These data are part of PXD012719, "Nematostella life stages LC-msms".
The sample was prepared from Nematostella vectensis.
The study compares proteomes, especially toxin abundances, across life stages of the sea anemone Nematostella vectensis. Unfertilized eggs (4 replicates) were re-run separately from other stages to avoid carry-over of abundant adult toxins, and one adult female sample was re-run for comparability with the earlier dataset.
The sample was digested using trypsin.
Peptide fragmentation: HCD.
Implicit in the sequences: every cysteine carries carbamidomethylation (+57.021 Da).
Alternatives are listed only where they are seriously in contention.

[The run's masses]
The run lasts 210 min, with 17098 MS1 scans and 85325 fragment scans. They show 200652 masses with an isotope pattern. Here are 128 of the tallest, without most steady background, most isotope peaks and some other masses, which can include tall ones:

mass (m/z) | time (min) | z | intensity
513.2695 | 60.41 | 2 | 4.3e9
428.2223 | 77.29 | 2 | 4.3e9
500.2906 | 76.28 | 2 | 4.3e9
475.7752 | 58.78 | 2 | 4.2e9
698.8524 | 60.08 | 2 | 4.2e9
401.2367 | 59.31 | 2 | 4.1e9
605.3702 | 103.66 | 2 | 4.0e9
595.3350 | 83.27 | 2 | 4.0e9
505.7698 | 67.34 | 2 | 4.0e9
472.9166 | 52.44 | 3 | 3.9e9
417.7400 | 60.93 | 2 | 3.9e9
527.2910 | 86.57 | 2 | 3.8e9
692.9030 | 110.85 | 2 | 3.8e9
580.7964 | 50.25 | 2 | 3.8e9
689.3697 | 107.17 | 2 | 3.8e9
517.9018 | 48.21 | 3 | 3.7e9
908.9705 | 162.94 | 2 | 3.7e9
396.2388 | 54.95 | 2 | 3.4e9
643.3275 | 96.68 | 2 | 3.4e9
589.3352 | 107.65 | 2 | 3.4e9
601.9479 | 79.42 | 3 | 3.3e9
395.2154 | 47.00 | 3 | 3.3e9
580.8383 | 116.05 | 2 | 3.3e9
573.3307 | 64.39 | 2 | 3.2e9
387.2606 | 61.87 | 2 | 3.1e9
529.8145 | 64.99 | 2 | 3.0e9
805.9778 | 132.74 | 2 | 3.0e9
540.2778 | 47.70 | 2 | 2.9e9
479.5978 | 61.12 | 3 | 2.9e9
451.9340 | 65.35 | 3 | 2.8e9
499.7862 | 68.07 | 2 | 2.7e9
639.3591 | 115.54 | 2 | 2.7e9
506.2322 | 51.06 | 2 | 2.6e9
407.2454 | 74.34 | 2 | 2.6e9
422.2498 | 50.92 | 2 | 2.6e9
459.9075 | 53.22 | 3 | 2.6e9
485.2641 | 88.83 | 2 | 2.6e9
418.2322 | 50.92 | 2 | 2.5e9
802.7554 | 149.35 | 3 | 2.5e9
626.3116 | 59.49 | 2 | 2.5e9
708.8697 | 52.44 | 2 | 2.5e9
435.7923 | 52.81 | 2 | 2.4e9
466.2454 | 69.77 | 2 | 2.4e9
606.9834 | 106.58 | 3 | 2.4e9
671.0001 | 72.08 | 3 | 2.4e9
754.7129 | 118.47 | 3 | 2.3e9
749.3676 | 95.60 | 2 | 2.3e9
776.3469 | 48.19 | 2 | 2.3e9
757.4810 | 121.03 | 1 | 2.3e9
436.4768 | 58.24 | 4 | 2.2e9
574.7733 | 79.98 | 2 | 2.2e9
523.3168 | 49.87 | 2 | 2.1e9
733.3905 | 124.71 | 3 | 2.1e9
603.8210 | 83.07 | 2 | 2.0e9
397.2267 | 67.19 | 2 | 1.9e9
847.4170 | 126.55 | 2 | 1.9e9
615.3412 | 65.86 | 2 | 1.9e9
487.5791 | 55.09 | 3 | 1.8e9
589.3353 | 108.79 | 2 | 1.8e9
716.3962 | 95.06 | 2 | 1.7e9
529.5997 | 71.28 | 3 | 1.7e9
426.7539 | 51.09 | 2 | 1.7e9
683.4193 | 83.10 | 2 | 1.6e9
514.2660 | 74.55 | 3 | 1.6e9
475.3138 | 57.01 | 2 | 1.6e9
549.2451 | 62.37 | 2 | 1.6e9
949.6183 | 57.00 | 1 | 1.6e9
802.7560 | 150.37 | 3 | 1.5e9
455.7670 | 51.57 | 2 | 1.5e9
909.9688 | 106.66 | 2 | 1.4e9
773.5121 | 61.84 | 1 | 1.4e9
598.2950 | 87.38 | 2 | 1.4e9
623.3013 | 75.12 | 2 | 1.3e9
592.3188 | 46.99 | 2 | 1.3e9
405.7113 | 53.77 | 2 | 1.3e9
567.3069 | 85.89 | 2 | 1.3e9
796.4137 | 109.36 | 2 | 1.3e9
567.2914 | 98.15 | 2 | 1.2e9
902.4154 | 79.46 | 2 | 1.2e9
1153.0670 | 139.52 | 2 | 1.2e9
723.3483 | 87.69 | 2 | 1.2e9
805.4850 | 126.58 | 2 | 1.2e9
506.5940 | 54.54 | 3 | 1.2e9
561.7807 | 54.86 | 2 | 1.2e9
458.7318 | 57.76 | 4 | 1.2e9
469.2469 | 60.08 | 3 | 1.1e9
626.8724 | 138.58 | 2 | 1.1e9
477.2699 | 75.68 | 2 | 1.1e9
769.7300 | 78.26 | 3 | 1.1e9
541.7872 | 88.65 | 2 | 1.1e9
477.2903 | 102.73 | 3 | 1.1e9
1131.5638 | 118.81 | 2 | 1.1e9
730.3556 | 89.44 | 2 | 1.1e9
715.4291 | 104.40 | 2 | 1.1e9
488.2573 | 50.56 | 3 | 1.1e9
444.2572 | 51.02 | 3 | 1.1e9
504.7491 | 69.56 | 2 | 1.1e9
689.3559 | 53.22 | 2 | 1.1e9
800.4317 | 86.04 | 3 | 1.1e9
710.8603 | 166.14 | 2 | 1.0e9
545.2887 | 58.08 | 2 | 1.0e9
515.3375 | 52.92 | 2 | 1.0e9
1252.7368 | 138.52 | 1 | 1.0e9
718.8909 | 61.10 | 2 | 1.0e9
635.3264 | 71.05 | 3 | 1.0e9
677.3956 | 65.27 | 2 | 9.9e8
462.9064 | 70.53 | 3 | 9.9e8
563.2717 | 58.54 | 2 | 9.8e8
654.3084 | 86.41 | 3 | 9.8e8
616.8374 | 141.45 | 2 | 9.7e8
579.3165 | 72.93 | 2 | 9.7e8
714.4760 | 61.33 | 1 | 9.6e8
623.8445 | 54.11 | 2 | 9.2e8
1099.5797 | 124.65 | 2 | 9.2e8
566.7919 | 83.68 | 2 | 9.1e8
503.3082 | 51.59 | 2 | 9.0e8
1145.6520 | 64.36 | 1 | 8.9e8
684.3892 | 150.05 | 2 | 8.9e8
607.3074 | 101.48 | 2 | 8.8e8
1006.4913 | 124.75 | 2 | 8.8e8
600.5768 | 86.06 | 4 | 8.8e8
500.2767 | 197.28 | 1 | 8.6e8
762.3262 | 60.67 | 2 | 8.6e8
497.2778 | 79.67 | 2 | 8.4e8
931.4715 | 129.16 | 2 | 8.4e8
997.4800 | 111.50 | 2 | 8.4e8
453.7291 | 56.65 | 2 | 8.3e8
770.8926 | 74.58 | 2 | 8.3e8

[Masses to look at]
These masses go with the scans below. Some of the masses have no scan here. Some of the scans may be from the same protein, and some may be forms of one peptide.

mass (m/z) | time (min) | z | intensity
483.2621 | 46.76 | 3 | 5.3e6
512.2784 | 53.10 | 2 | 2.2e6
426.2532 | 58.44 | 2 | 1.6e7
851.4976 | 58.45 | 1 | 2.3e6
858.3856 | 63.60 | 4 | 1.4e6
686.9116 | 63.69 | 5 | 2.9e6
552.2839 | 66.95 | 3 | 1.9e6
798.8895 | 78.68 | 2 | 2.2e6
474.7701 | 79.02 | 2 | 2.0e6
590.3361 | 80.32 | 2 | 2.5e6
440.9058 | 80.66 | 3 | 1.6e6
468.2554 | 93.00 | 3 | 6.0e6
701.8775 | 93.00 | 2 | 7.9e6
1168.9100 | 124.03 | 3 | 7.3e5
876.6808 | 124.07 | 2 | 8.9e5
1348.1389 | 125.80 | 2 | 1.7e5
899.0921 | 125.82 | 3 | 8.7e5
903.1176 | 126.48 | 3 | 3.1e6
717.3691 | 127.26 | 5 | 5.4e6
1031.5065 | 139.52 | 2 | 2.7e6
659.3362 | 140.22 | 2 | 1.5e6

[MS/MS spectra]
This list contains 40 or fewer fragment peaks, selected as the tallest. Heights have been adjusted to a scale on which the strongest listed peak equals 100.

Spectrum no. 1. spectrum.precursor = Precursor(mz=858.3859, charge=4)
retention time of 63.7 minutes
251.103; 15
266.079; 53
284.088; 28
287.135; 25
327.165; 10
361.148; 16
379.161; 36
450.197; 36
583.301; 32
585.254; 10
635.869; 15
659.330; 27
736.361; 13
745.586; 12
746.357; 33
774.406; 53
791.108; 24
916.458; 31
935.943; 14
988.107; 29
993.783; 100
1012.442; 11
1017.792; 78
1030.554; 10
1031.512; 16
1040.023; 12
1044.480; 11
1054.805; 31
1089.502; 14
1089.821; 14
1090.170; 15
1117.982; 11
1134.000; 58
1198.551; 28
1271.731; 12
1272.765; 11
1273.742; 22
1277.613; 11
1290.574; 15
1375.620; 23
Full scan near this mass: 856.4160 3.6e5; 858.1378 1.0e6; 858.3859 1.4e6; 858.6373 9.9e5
Marked peaks: 251.103 [b2]; 287.135 [internal SQA]; 327.165 [internal PTQ]; 361.148 [b3-H2O]; 379.161 [b3]; 450.197 [b4]; 585.254 [internal PTQEE]; 659.330 [y5]; 746.357 [y6]; 916.458 [y8]; 993.783 [y26³⁺]; 1031.512 [y9]; 1134.000 [y20²⁺]; 1375.620 [y12]
What it could be:
1. YSQAPTQEEKPADDSYDKSEQDGISPHMFK isolated at M+2	probable, 85%

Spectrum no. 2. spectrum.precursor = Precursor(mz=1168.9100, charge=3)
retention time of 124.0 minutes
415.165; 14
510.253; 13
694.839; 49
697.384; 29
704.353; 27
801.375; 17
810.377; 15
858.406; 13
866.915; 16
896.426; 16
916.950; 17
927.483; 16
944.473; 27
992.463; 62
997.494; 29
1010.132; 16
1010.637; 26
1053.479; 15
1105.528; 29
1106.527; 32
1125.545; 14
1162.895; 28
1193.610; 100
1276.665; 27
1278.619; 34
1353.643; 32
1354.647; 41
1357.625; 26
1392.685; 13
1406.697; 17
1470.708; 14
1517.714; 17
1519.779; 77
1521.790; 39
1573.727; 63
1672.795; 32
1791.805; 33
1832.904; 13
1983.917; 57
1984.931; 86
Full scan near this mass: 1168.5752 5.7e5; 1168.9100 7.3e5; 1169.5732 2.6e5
Marked peaks: 415.165 [internal PMDA]; 510.253 [y4]; 694.839 [b12-H2O²⁺]; 992.463 [y17²⁺]; 1105.528 [b9]; 1106.527 [b9 iso1]; 1357.625 [y11]; 1406.697 [b12]; 1470.708 [y12]; 1519.779 [b13]; 1983.917 [y17]; 1984.931 [y17 iso1]
What it could be:
1. YTNRDDNLLSLTIPMDAVLNKEEFAEYEAK isolated at M+2	uncertain, 60%

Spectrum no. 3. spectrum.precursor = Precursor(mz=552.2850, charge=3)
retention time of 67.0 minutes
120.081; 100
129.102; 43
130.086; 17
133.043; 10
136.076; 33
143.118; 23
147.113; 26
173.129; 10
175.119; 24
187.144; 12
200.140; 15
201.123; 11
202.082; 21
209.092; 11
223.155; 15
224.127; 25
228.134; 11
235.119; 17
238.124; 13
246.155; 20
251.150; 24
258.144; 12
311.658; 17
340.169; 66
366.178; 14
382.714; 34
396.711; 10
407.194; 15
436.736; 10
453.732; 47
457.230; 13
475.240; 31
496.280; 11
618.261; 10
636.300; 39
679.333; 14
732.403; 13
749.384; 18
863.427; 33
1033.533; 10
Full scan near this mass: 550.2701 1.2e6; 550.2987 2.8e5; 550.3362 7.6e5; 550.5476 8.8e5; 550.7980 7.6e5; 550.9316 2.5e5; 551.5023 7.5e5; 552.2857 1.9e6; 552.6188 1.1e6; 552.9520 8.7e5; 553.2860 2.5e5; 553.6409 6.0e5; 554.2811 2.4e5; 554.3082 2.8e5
Marked peaks: 120.081 [immonium F]; 129.102 [y1-H2O]; 130.086 [y1-NH3]; 147.113 [y1]; 173.129 [internal LS-CO]; 200.140 [internal IN-CO]; 201.123 [internal LS]; 223.155 [a2]; 228.134 [internal IN]; 238.124 [b4²⁺]; 251.150 [b2]; 258.144 [y2-H2O]; 311.658 [b5²⁺]; 340.169 [b6²⁺]; 396.711 [b7²⁺]; 407.194 [y3]; 453.732 [b8²⁺]; 457.230 [b4-H2O]; 475.240 [b4]; 636.300 [y5]; 679.333 [b6]; 749.384 [y6]; 863.427 [y7]; 1033.533 [y9]
What it could be:
1. HLSHFGINITQMEK	secure, 99%

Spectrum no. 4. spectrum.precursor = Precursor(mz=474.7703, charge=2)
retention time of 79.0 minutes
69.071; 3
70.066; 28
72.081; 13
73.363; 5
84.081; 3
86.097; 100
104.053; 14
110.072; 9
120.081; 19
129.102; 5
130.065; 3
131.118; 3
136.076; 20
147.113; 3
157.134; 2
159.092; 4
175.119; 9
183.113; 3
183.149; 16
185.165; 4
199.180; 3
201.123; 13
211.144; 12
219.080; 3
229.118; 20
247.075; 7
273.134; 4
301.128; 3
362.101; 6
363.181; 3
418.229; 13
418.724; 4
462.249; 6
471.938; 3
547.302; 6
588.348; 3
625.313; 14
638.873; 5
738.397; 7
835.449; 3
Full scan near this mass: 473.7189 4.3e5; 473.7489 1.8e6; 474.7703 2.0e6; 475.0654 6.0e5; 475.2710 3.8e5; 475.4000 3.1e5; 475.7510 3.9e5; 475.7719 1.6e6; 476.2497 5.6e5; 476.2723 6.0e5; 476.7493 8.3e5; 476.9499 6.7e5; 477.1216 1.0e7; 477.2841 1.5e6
Marked peaks: 70.066 [immonium P]; 72.081 [immonium V]; 86.097 [immonium L/I]; 104.053 [immonium M]; 136.076 [immonium Y]; 175.119 [y1]; 183.149 [a2]; 211.144 [b2]; 363.181 [y3]; 418.229 [y7²⁺]; 462.249 [y4]; 625.313 [y5]; 738.397 [y6]; 835.449 [y7]
What it could be:
1. IPLYVMGR	secure, 99%

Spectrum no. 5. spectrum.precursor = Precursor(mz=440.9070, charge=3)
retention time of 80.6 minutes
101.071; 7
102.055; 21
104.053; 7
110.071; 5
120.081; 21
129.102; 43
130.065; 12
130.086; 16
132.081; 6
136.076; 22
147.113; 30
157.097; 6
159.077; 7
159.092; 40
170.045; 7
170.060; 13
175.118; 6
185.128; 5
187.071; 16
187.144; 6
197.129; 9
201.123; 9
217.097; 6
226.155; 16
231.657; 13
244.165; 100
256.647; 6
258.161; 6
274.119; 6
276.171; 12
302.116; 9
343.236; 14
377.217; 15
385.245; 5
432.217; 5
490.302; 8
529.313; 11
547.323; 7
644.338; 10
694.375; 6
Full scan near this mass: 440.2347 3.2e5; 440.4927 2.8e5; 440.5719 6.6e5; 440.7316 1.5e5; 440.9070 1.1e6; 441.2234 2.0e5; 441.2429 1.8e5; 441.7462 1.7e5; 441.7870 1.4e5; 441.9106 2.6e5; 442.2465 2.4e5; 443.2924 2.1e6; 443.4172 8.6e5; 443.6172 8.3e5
Marked peaks: 102.055 [immonium E]; 120.081 [immonium F]; 129.102 [y1-H2O]; 130.086 [y1-NH3]; 147.113 [y1]; 159.077 [internal GE-CO]; 159.092 [immonium W]; 187.071 [internal GE]; 197.129 [internal VP]; 226.155 [y2-H2O]; 244.165 [y2]; 256.647 [y4-NH3²⁺]; 258.161 [b2-H2O]; 276.171 [b2]; 343.236 [y3]; 377.217 [b3]; 490.302 [b4]; 529.313 [y4]; 547.323 [b5]; 644.338 [y5]
What it could be:
1. KFTIGEDWVPK isolated at M+1	secure, 99%

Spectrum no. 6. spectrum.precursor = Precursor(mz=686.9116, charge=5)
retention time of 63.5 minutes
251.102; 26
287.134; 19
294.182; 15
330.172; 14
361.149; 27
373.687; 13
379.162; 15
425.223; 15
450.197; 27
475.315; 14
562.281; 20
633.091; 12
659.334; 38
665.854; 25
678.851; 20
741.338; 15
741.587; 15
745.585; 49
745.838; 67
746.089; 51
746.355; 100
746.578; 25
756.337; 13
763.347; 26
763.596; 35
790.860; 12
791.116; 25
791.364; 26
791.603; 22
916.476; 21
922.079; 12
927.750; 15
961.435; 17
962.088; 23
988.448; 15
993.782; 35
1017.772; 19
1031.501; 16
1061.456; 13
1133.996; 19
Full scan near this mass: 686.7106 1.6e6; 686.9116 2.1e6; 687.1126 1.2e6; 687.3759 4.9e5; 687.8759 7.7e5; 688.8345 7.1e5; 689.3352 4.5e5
Marked peaks: 251.102 [b2]; 287.134 [internal SQA]; 294.182 [y2]; 330.172 [y5²⁺]; 361.149 [b3-H2O]; 373.687 [y6²⁺]; 379.162 [b3]; 425.223 [y3]; 450.197 [b4]; 562.281 [y4]; 659.334 [y5]; 756.337 [y20³⁺]; 916.476 [y8]; 927.750 [y24³⁺]; 961.435 [y25³⁺]; 993.782 [y26³⁺]; 1031.501 [y9]; 1133.996 [y20²⁺]
What it could be:
1. YSQAPTQEEKPADDSYDKSEQDGISPHMFK isolated at M+2	probable, 90%

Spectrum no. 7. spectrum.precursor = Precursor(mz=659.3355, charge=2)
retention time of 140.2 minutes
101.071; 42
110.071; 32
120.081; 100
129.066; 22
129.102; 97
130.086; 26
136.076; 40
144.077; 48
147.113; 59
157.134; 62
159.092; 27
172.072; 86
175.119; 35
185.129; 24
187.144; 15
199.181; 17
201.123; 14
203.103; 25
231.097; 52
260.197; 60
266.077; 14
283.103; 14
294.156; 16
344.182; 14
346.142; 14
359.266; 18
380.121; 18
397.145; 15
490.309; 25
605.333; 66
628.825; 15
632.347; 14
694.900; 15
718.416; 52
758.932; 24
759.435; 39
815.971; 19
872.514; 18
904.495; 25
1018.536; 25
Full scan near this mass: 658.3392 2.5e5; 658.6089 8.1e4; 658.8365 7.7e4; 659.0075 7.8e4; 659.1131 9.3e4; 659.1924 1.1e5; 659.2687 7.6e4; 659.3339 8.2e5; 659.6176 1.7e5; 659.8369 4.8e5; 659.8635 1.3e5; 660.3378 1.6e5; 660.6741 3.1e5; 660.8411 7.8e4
Marked peaks: 101.071 [immonium Q]; 129.102 [y1-H2O]; 130.086 [y1-NH3]; 144.077 [a1]; 147.113 [y1]; 159.092 [immonium W]; 172.072 [b1]; 260.197 [y2]; 283.103 [b2-NH3]; 346.142 [internal DMV]; 359.266 [y3]; 397.145 [b3-NH3]; 490.309 [y4]; 605.333 [y5]; 718.416 [y6]; 904.495 [y7]; 1018.536 [y8]
What it could be:
1. [Carbamyl]-QQNWIDMVLK	probable, 85%

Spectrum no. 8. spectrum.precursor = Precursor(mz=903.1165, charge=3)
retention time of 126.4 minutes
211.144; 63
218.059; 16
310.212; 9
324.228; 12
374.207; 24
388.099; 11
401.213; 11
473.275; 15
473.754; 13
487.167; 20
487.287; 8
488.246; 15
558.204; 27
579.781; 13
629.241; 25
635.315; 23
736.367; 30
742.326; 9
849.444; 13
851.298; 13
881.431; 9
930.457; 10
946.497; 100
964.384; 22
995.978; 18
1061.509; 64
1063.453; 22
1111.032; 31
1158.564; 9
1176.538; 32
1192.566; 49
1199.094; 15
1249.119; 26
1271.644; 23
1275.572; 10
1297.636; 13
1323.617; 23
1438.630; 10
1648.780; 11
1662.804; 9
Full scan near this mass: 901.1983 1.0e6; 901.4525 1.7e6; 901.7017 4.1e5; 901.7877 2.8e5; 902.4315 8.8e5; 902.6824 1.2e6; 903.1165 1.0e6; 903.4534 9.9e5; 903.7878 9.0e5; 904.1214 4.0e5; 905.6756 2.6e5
Marked peaks: 211.144 [b2]; 324.228 [b3]; 374.207 [internal PLY]; 401.213 [y3]; 473.275 [internal PLYV]; 473.754 [y8²⁺]; 487.287 [b4]; 488.246 [y4]; 579.781 [y10-H2O²⁺]; 635.315 [y5]; 736.367 [y6]; 849.444 [y7]; 881.431 [b15²⁺]; 946.497 [y8]; 995.978 [y17²⁺]; 1111.032 [y19²⁺]; 1176.538 [y10]; 1192.566 [y20²⁺]; 1249.119 [y21²⁺]; 1271.644 [b11]; 1297.636 [y22²⁺]; 1323.617 [y11]; 1662.804 [y14]
What it could be:
1. IPLYVMGRDPEIFDDPLTFSPER	secure, 99%

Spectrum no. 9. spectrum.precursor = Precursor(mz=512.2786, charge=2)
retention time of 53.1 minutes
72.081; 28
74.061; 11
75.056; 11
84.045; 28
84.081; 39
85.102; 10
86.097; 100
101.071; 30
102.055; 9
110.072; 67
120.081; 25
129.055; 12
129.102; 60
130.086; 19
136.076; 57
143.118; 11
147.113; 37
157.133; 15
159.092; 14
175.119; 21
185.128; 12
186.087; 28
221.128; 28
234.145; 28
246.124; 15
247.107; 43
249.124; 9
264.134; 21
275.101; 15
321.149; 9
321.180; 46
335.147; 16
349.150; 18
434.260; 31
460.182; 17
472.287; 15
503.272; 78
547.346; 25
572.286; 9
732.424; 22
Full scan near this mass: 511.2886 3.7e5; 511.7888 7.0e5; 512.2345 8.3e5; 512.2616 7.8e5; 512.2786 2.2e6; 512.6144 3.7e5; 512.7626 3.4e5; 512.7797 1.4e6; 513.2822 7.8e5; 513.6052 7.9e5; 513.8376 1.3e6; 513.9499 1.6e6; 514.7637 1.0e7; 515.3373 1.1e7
Marked peaks: 84.045 [immonium Q-NH3]; 84.081 [immonium K-NH3]; 86.097 [immonium L/I]; 101.071 [a1]; 129.102 [y1-H2O]; 130.086 [y1-NH3]; 136.076 [immonium Y]; 147.113 [y1]; 186.087 [internal GQ]; 234.145 [y2]; 264.134 [a2]; 275.101 [b2-NH3]; 321.180 [y3]; 349.150 [b3]; 434.260 [y4]; 460.182 [b4-NH3]; 503.272 [parent-H2O²⁺]; 547.346 [y5]; 572.286 [b5-H2O]; 732.424 [y7]
What it could be:
1. QYGQILSSK	secure, 99%

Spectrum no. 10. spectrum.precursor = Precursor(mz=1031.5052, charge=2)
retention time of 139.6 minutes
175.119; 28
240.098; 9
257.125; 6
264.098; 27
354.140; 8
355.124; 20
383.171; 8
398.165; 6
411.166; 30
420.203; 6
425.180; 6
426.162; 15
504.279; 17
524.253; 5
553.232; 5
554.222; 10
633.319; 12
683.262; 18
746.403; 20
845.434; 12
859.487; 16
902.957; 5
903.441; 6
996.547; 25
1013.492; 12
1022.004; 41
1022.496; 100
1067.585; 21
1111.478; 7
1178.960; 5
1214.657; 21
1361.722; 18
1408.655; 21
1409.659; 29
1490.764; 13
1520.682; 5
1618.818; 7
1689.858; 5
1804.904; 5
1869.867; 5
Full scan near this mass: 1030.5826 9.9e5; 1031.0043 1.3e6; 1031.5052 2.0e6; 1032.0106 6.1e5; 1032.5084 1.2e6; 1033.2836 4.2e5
Marked peaks: 175.119 [y1]; 240.098 [b2-NH3]; 257.125 [b2]; 354.140 [b3-H2O]; 355.124 [b3-NH3]; 425.180 [b4-H2O]; 426.162 [b4-NH3]; 504.279 [y4]; 553.232 [b5-H2O]; 554.222 [b5-NH3]; 633.319 [y5]; 683.262 [b6-NH3]; 746.403 [y6]; 845.434 [y14²⁺]; 859.487 [y7]; 902.957 [y15²⁺]; 996.547 [y8]; 1022.004 [parent-H2O²⁺]; 1022.496 [parent-NH3²⁺]; 1067.585 [y9]; 1214.657 [y10]; 1361.722 [y11]; 1490.764 [y12]; 1618.818 [y13]; 1689.858 [y14]; 1804.904 [y15]; 1869.867 [b16-NH3]
What it could be:
1. QQDAQEFFAHLLETIDR isolated at M+1	secure, 99%

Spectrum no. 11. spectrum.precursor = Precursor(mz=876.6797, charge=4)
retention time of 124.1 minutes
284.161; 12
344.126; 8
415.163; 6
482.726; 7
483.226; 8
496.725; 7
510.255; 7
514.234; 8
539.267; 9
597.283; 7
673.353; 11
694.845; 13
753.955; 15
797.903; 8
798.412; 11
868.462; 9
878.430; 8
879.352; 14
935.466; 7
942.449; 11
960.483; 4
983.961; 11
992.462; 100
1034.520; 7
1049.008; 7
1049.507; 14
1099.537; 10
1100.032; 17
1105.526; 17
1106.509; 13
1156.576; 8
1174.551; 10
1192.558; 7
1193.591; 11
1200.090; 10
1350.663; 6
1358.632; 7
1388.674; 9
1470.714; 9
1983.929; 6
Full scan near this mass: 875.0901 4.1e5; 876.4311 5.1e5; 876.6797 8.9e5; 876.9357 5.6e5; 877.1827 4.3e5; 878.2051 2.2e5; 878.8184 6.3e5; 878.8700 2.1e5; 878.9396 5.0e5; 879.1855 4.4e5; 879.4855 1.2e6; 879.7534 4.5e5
Marked peaks: 344.126 [internal PMD]; 415.163 [internal PMDA]; 496.725 [b8²⁺]; 510.255 [y4]; 514.234 [internal PMDAV]; 694.845 [b12-H2O²⁺]; 878.430 [y15²⁺]; 879.352 [b7]; 983.961 [y17-NH3²⁺]; 1049.008 [y18²⁺]; 1049.507 [y18²⁺ iso1]; 1099.537 [y19²⁺]; 1100.032 [y19²⁺ iso1]; 1105.526 [b9]; 1174.551 [b10-H2O]; 1192.558 [b10]; 1388.674 [b12-H2O]; 1470.714 [y12]; 1983.929 [y17]
What it could be:
1. YTNRDDNLLSLTIPMDAVLNKEEFAEYEAK isolated at M+1	probable, 90%

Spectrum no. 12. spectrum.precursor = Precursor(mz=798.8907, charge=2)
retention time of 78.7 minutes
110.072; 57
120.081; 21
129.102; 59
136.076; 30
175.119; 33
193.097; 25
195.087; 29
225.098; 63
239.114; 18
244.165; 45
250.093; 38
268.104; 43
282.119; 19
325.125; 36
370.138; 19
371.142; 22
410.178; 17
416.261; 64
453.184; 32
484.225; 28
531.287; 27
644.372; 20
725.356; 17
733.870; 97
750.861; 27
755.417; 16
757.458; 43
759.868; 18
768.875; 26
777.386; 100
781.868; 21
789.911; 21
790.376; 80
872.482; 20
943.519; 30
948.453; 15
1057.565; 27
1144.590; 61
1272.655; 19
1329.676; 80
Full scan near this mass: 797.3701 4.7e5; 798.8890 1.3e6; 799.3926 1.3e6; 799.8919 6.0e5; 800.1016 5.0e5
Marked peaks: 110.072 [immonium H]; 175.119 [y1]; 195.087 [internal HG]; 250.093 [b2-H2O]; 268.104 [b2]; 325.125 [b3]; 410.178 [internal HGQS]; 416.261 [y3]; 453.184 [b4]; 531.287 [y4]; 644.372 [y5]; 725.356 [y13-NH3²⁺]; 733.870 [y13²⁺]; 757.458 [y6]; 790.376 [parent-NH3²⁺]; 872.482 [y7]; 943.519 [y8]; 1057.565 [y9]; 1144.590 [y10]; 1272.655 [y11]; 1329.676 [y12]
What it could be:
1. [Carbamyl]-SHGQSNADLIDQLR	probable, 90%

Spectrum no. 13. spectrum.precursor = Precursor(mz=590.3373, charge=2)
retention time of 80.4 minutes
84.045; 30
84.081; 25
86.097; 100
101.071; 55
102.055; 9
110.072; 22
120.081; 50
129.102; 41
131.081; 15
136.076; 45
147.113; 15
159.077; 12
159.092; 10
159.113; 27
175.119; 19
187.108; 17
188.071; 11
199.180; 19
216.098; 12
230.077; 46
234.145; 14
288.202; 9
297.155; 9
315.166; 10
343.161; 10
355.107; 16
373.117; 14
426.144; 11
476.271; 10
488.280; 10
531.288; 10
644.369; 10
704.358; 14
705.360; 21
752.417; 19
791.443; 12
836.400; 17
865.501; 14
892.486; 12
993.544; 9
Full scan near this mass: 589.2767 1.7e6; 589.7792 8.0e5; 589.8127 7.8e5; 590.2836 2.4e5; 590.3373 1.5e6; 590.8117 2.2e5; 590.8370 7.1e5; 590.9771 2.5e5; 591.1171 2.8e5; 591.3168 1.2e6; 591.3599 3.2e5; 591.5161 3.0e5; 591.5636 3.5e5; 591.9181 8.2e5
Marked peaks: 84.045 [immonium E-H2O]; 84.081 [immonium K-NH3]; 86.097 [immonium L/I]; 101.071 [immonium Q]; 102.055 [immonium E]; 129.102 [y1-H2O]; 136.076 [immonium Y]; 147.113 [y1]; 159.113 [a2]; 187.108 [b2]; 234.145 [y2]; 297.155 [b3-H2O]; 315.166 [b3]; 476.271 [y4]; 488.280 [y8-H2O²⁺]; 752.417 [y6]; 865.501 [y7]
What it could be:
1. VSQLYLLESK	secure, 99%
Further peaks fit a co-eluting peptide: SAQTFLNEIR (2+, m/z 589.81): 159.077 [b2]; 175.119 [y1]; 288.202 [y2]; 531.288 [y4]; 644.369 [y5]; 791.443 [y6]; 892.486 [y7]

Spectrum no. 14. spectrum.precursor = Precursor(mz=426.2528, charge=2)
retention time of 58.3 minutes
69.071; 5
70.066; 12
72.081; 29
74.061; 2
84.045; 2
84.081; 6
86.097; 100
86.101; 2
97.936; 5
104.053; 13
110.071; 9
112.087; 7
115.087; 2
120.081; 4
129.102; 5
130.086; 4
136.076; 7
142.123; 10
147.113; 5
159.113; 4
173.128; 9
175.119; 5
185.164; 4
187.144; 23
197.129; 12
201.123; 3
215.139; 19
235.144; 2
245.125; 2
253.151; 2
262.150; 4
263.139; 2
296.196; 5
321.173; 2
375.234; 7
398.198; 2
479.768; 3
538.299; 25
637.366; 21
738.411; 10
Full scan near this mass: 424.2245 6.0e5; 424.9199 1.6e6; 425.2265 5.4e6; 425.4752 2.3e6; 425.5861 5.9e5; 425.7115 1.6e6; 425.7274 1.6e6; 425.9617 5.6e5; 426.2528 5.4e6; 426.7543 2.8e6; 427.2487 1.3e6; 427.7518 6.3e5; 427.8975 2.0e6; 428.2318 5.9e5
Marked peaks: 72.081 [immonium V]; 74.061 [immonium T]; 86.097 [immonium L/I]; 112.087 [immonium R-NH3]; 136.076 [immonium Y]; 173.128 [internal TV-CO]; 175.119 [y1]; 187.144 [a2]; 197.129 [b2-H2O]; 201.123 [internal TV]; 215.139 [b2]; 235.144 [internal VY-CO]; 245.125 [y2-NH3]; 262.150 [y2]; 263.139 [internal VY]; 296.196 [b3-H2O]; 375.234 [y3]; 538.299 [y4]; 637.366 [y5]; 738.411 [y6]
What it could be:
1. ITVYISR	secure, 99%

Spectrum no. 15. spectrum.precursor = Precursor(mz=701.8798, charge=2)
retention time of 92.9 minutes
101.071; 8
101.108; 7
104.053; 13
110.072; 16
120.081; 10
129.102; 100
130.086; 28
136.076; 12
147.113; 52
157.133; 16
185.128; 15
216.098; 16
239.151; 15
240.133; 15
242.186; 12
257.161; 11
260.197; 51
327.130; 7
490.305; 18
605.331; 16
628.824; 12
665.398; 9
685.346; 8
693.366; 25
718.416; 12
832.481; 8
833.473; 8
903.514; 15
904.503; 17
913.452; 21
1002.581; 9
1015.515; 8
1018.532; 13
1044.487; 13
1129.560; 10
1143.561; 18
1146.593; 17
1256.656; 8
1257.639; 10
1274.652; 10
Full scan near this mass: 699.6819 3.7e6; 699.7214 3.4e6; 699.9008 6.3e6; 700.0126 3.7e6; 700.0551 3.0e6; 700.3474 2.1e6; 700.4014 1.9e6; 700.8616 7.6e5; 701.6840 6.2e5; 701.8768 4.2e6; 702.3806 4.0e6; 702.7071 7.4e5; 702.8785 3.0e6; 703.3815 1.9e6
Relative to scan 7, the neutral mass is about 85.09 Da heavier. The peaks in common include scan 7's y1, y2, y4, y5, y6, y7 and y8. Shifted by that mass: that scan's b1 to 257.161 (b2 here).
Marked peaks: 101.071 [immonium Q]; 101.108 [a1]; 104.053 [immonium M]; 129.102 [y1-H2O]; 130.086 [y1-NH3]; 147.113 [y1]; 239.151 [b2-H2O]; 240.133 [b2-NH3]; 242.186 [y2-H2O]; 257.161 [b2]; 260.197 [y2]; 490.305 [y4]; 605.331 [y5]; 628.824 [b10²⁺]; 685.346 [b5]; 693.366 [parent-NH3²⁺]; 718.416 [y6]; 904.503 [y7]; 913.452 [b7]; 1018.532 [y8]; 1044.487 [b8]; 1129.560 [y9-NH3]; 1143.561 [b9]; 1146.593 [y9]; 1256.656 [b10]; 1257.639 [y10-NH3]; 1274.652 [y10]
What it could be:
1. KQQNWIDMVLK	secure, 99%

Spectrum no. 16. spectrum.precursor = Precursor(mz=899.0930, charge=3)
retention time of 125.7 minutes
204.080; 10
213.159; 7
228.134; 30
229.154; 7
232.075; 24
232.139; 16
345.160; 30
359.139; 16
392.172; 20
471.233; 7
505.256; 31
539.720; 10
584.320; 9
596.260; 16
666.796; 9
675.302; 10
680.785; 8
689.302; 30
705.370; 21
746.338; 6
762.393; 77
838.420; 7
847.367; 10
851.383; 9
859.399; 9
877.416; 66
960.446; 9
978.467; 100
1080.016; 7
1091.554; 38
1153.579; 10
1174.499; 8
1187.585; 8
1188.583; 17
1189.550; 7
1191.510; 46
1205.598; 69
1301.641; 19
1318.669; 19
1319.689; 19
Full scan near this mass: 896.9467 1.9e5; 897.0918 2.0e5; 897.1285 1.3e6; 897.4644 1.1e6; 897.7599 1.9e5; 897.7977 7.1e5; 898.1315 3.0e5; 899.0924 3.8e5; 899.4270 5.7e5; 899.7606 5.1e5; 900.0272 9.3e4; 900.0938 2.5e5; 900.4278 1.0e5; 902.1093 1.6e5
Marked peaks: 204.080 [a2]; 228.134 [internal NL]; 232.075 [b2]; 232.139 [y2]; 345.160 [b3]; 392.172 [y3]; 505.256 [y4]; 539.720 [b9²⁺]; 596.260 [b10²⁺]; 680.785 [b11-NH3²⁺]; 689.302 [b11²⁺]; 705.370 [y6]; 762.393 [y7]; 859.399 [b14²⁺]; 877.416 [y8]; 960.446 [y9-H2O]; 978.467 [y9]; 1091.554 [y10]; 1174.499 [b10-NH3]; 1187.585 [y11-H2O]; 1188.583 [y11-NH3]; 1191.510 [b10]; 1205.598 [y11]; 1301.641 [y12-NH3]; 1318.669 [y12]
What it could be:
1. CALCDKTDNLWLNLTDGSILCGR	secure, 99%

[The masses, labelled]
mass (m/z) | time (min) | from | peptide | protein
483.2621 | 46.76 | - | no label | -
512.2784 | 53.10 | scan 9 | QYGQILSSK | RRM domain-containing protein (A7SHQ6)
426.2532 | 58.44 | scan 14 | ITVYISR | Phospholipase A2 (A7RMR9)
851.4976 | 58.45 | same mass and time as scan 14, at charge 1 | ITVYISR | Phospholipase A2 (A7RMR9)
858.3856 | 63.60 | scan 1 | YSQAPTQEEKPADDSYDKSEQDGISPHMFK isolated at M+2 | Ubiquitin carboxyl-terminal hydrolase (A7REZ3)
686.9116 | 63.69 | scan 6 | YSQAPTQEEKPADDSYDKSEQDGISPHMFK isolated at M+2 | Ubiquitin carboxyl-terminal hydrolase (A7REZ3)
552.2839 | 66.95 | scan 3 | HLSHFGINITQMEK | Ubiquitin carboxyl-terminal hydrolase (A7REZ3)
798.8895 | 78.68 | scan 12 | [Carbamyl]-SHGQSNADLIDQLR | Protein-L-isoaspartate(D-aspartate) O-methyltransferase (A7RWP0)
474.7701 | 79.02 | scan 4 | IPLYVMGR | Cholesterol side-chain cleavage enzyme, mitochondrial (A7T0U6)
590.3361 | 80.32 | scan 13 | VSQLYLLESK | Cholesterol side-chain cleavage enzyme, mitochondrial (A7T0U6)
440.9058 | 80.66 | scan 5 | KFTIGEDWVPK isolated at M+1 | Ubiquitin carboxyl-terminal hydrolase (A7REZ3)
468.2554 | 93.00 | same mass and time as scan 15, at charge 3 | KQQNWIDMVLK | Phospholipase A2 (A7RMR9)
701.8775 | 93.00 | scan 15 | KQQNWIDMVLK | Phospholipase A2 (A7RMR9)
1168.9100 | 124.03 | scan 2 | YTNRDDNLLSLTIPMDAVLNKEEFAEYEAK isolated at M+2 (uncertain) | Ubiquitin carboxyl-terminal hydrolase (A7REZ3), if the peptide is right
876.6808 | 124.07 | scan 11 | YTNRDDNLLSLTIPMDAVLNKEEFAEYEAK isolated at M+1 | Ubiquitin carboxyl-terminal hydrolase (A7REZ3)
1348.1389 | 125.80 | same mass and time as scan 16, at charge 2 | CALCDKTDNLWLNLTDGSILCGR | Ubiquitin carboxyl-terminal hydrolase (A7REZ3)
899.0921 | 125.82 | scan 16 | CALCDKTDNLWLNLTDGSILCGR | Ubiquitin carboxyl-terminal hydrolase (A7REZ3)
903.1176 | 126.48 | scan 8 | IPLYVMGRDPEIFDDPLTFSPER | Cholesterol side-chain cleavage enzyme, mitochondrial (A7T0U6)
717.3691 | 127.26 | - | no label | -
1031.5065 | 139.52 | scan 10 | QQDAQEFFAHLLETIDR isolated at M+1 | Ubiquitin carboxyl-terminal hydrolase (A7REZ3)
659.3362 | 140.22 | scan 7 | [Carbamyl]-QQNWIDMVLK | Phospholipase A2 (A7RMR9)

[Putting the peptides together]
- Scans 1, 3, 5, 6, 10, 11 and 16: 6 peptides of Ubiquitin carboxyl-terminal hydrolase (NEMVEDRAFT_v1g78936, A7REZ3). These scans cover residues 173-195, 249-262, 363-392, 407-423, 452-481 and 549-559 of its 783 residues. Scan 2 may belong here too.
- Scans 4, 8 and 13: 3 peptides of Cholesterol side-chain cleavage enzyme, mitochondrial (NEMVEDRAFT_v1g176042, A7T0U6). These scans cover residues 346-368 and 411-420 of its 445 residues.
- Scans 7, 14 and 15: 3 peptides of Phospholipase A2 (NEMVEDRAFT_v1g199410, A7RMR9). These scans cover residues 6-12 and 21-31 of its 563 residues.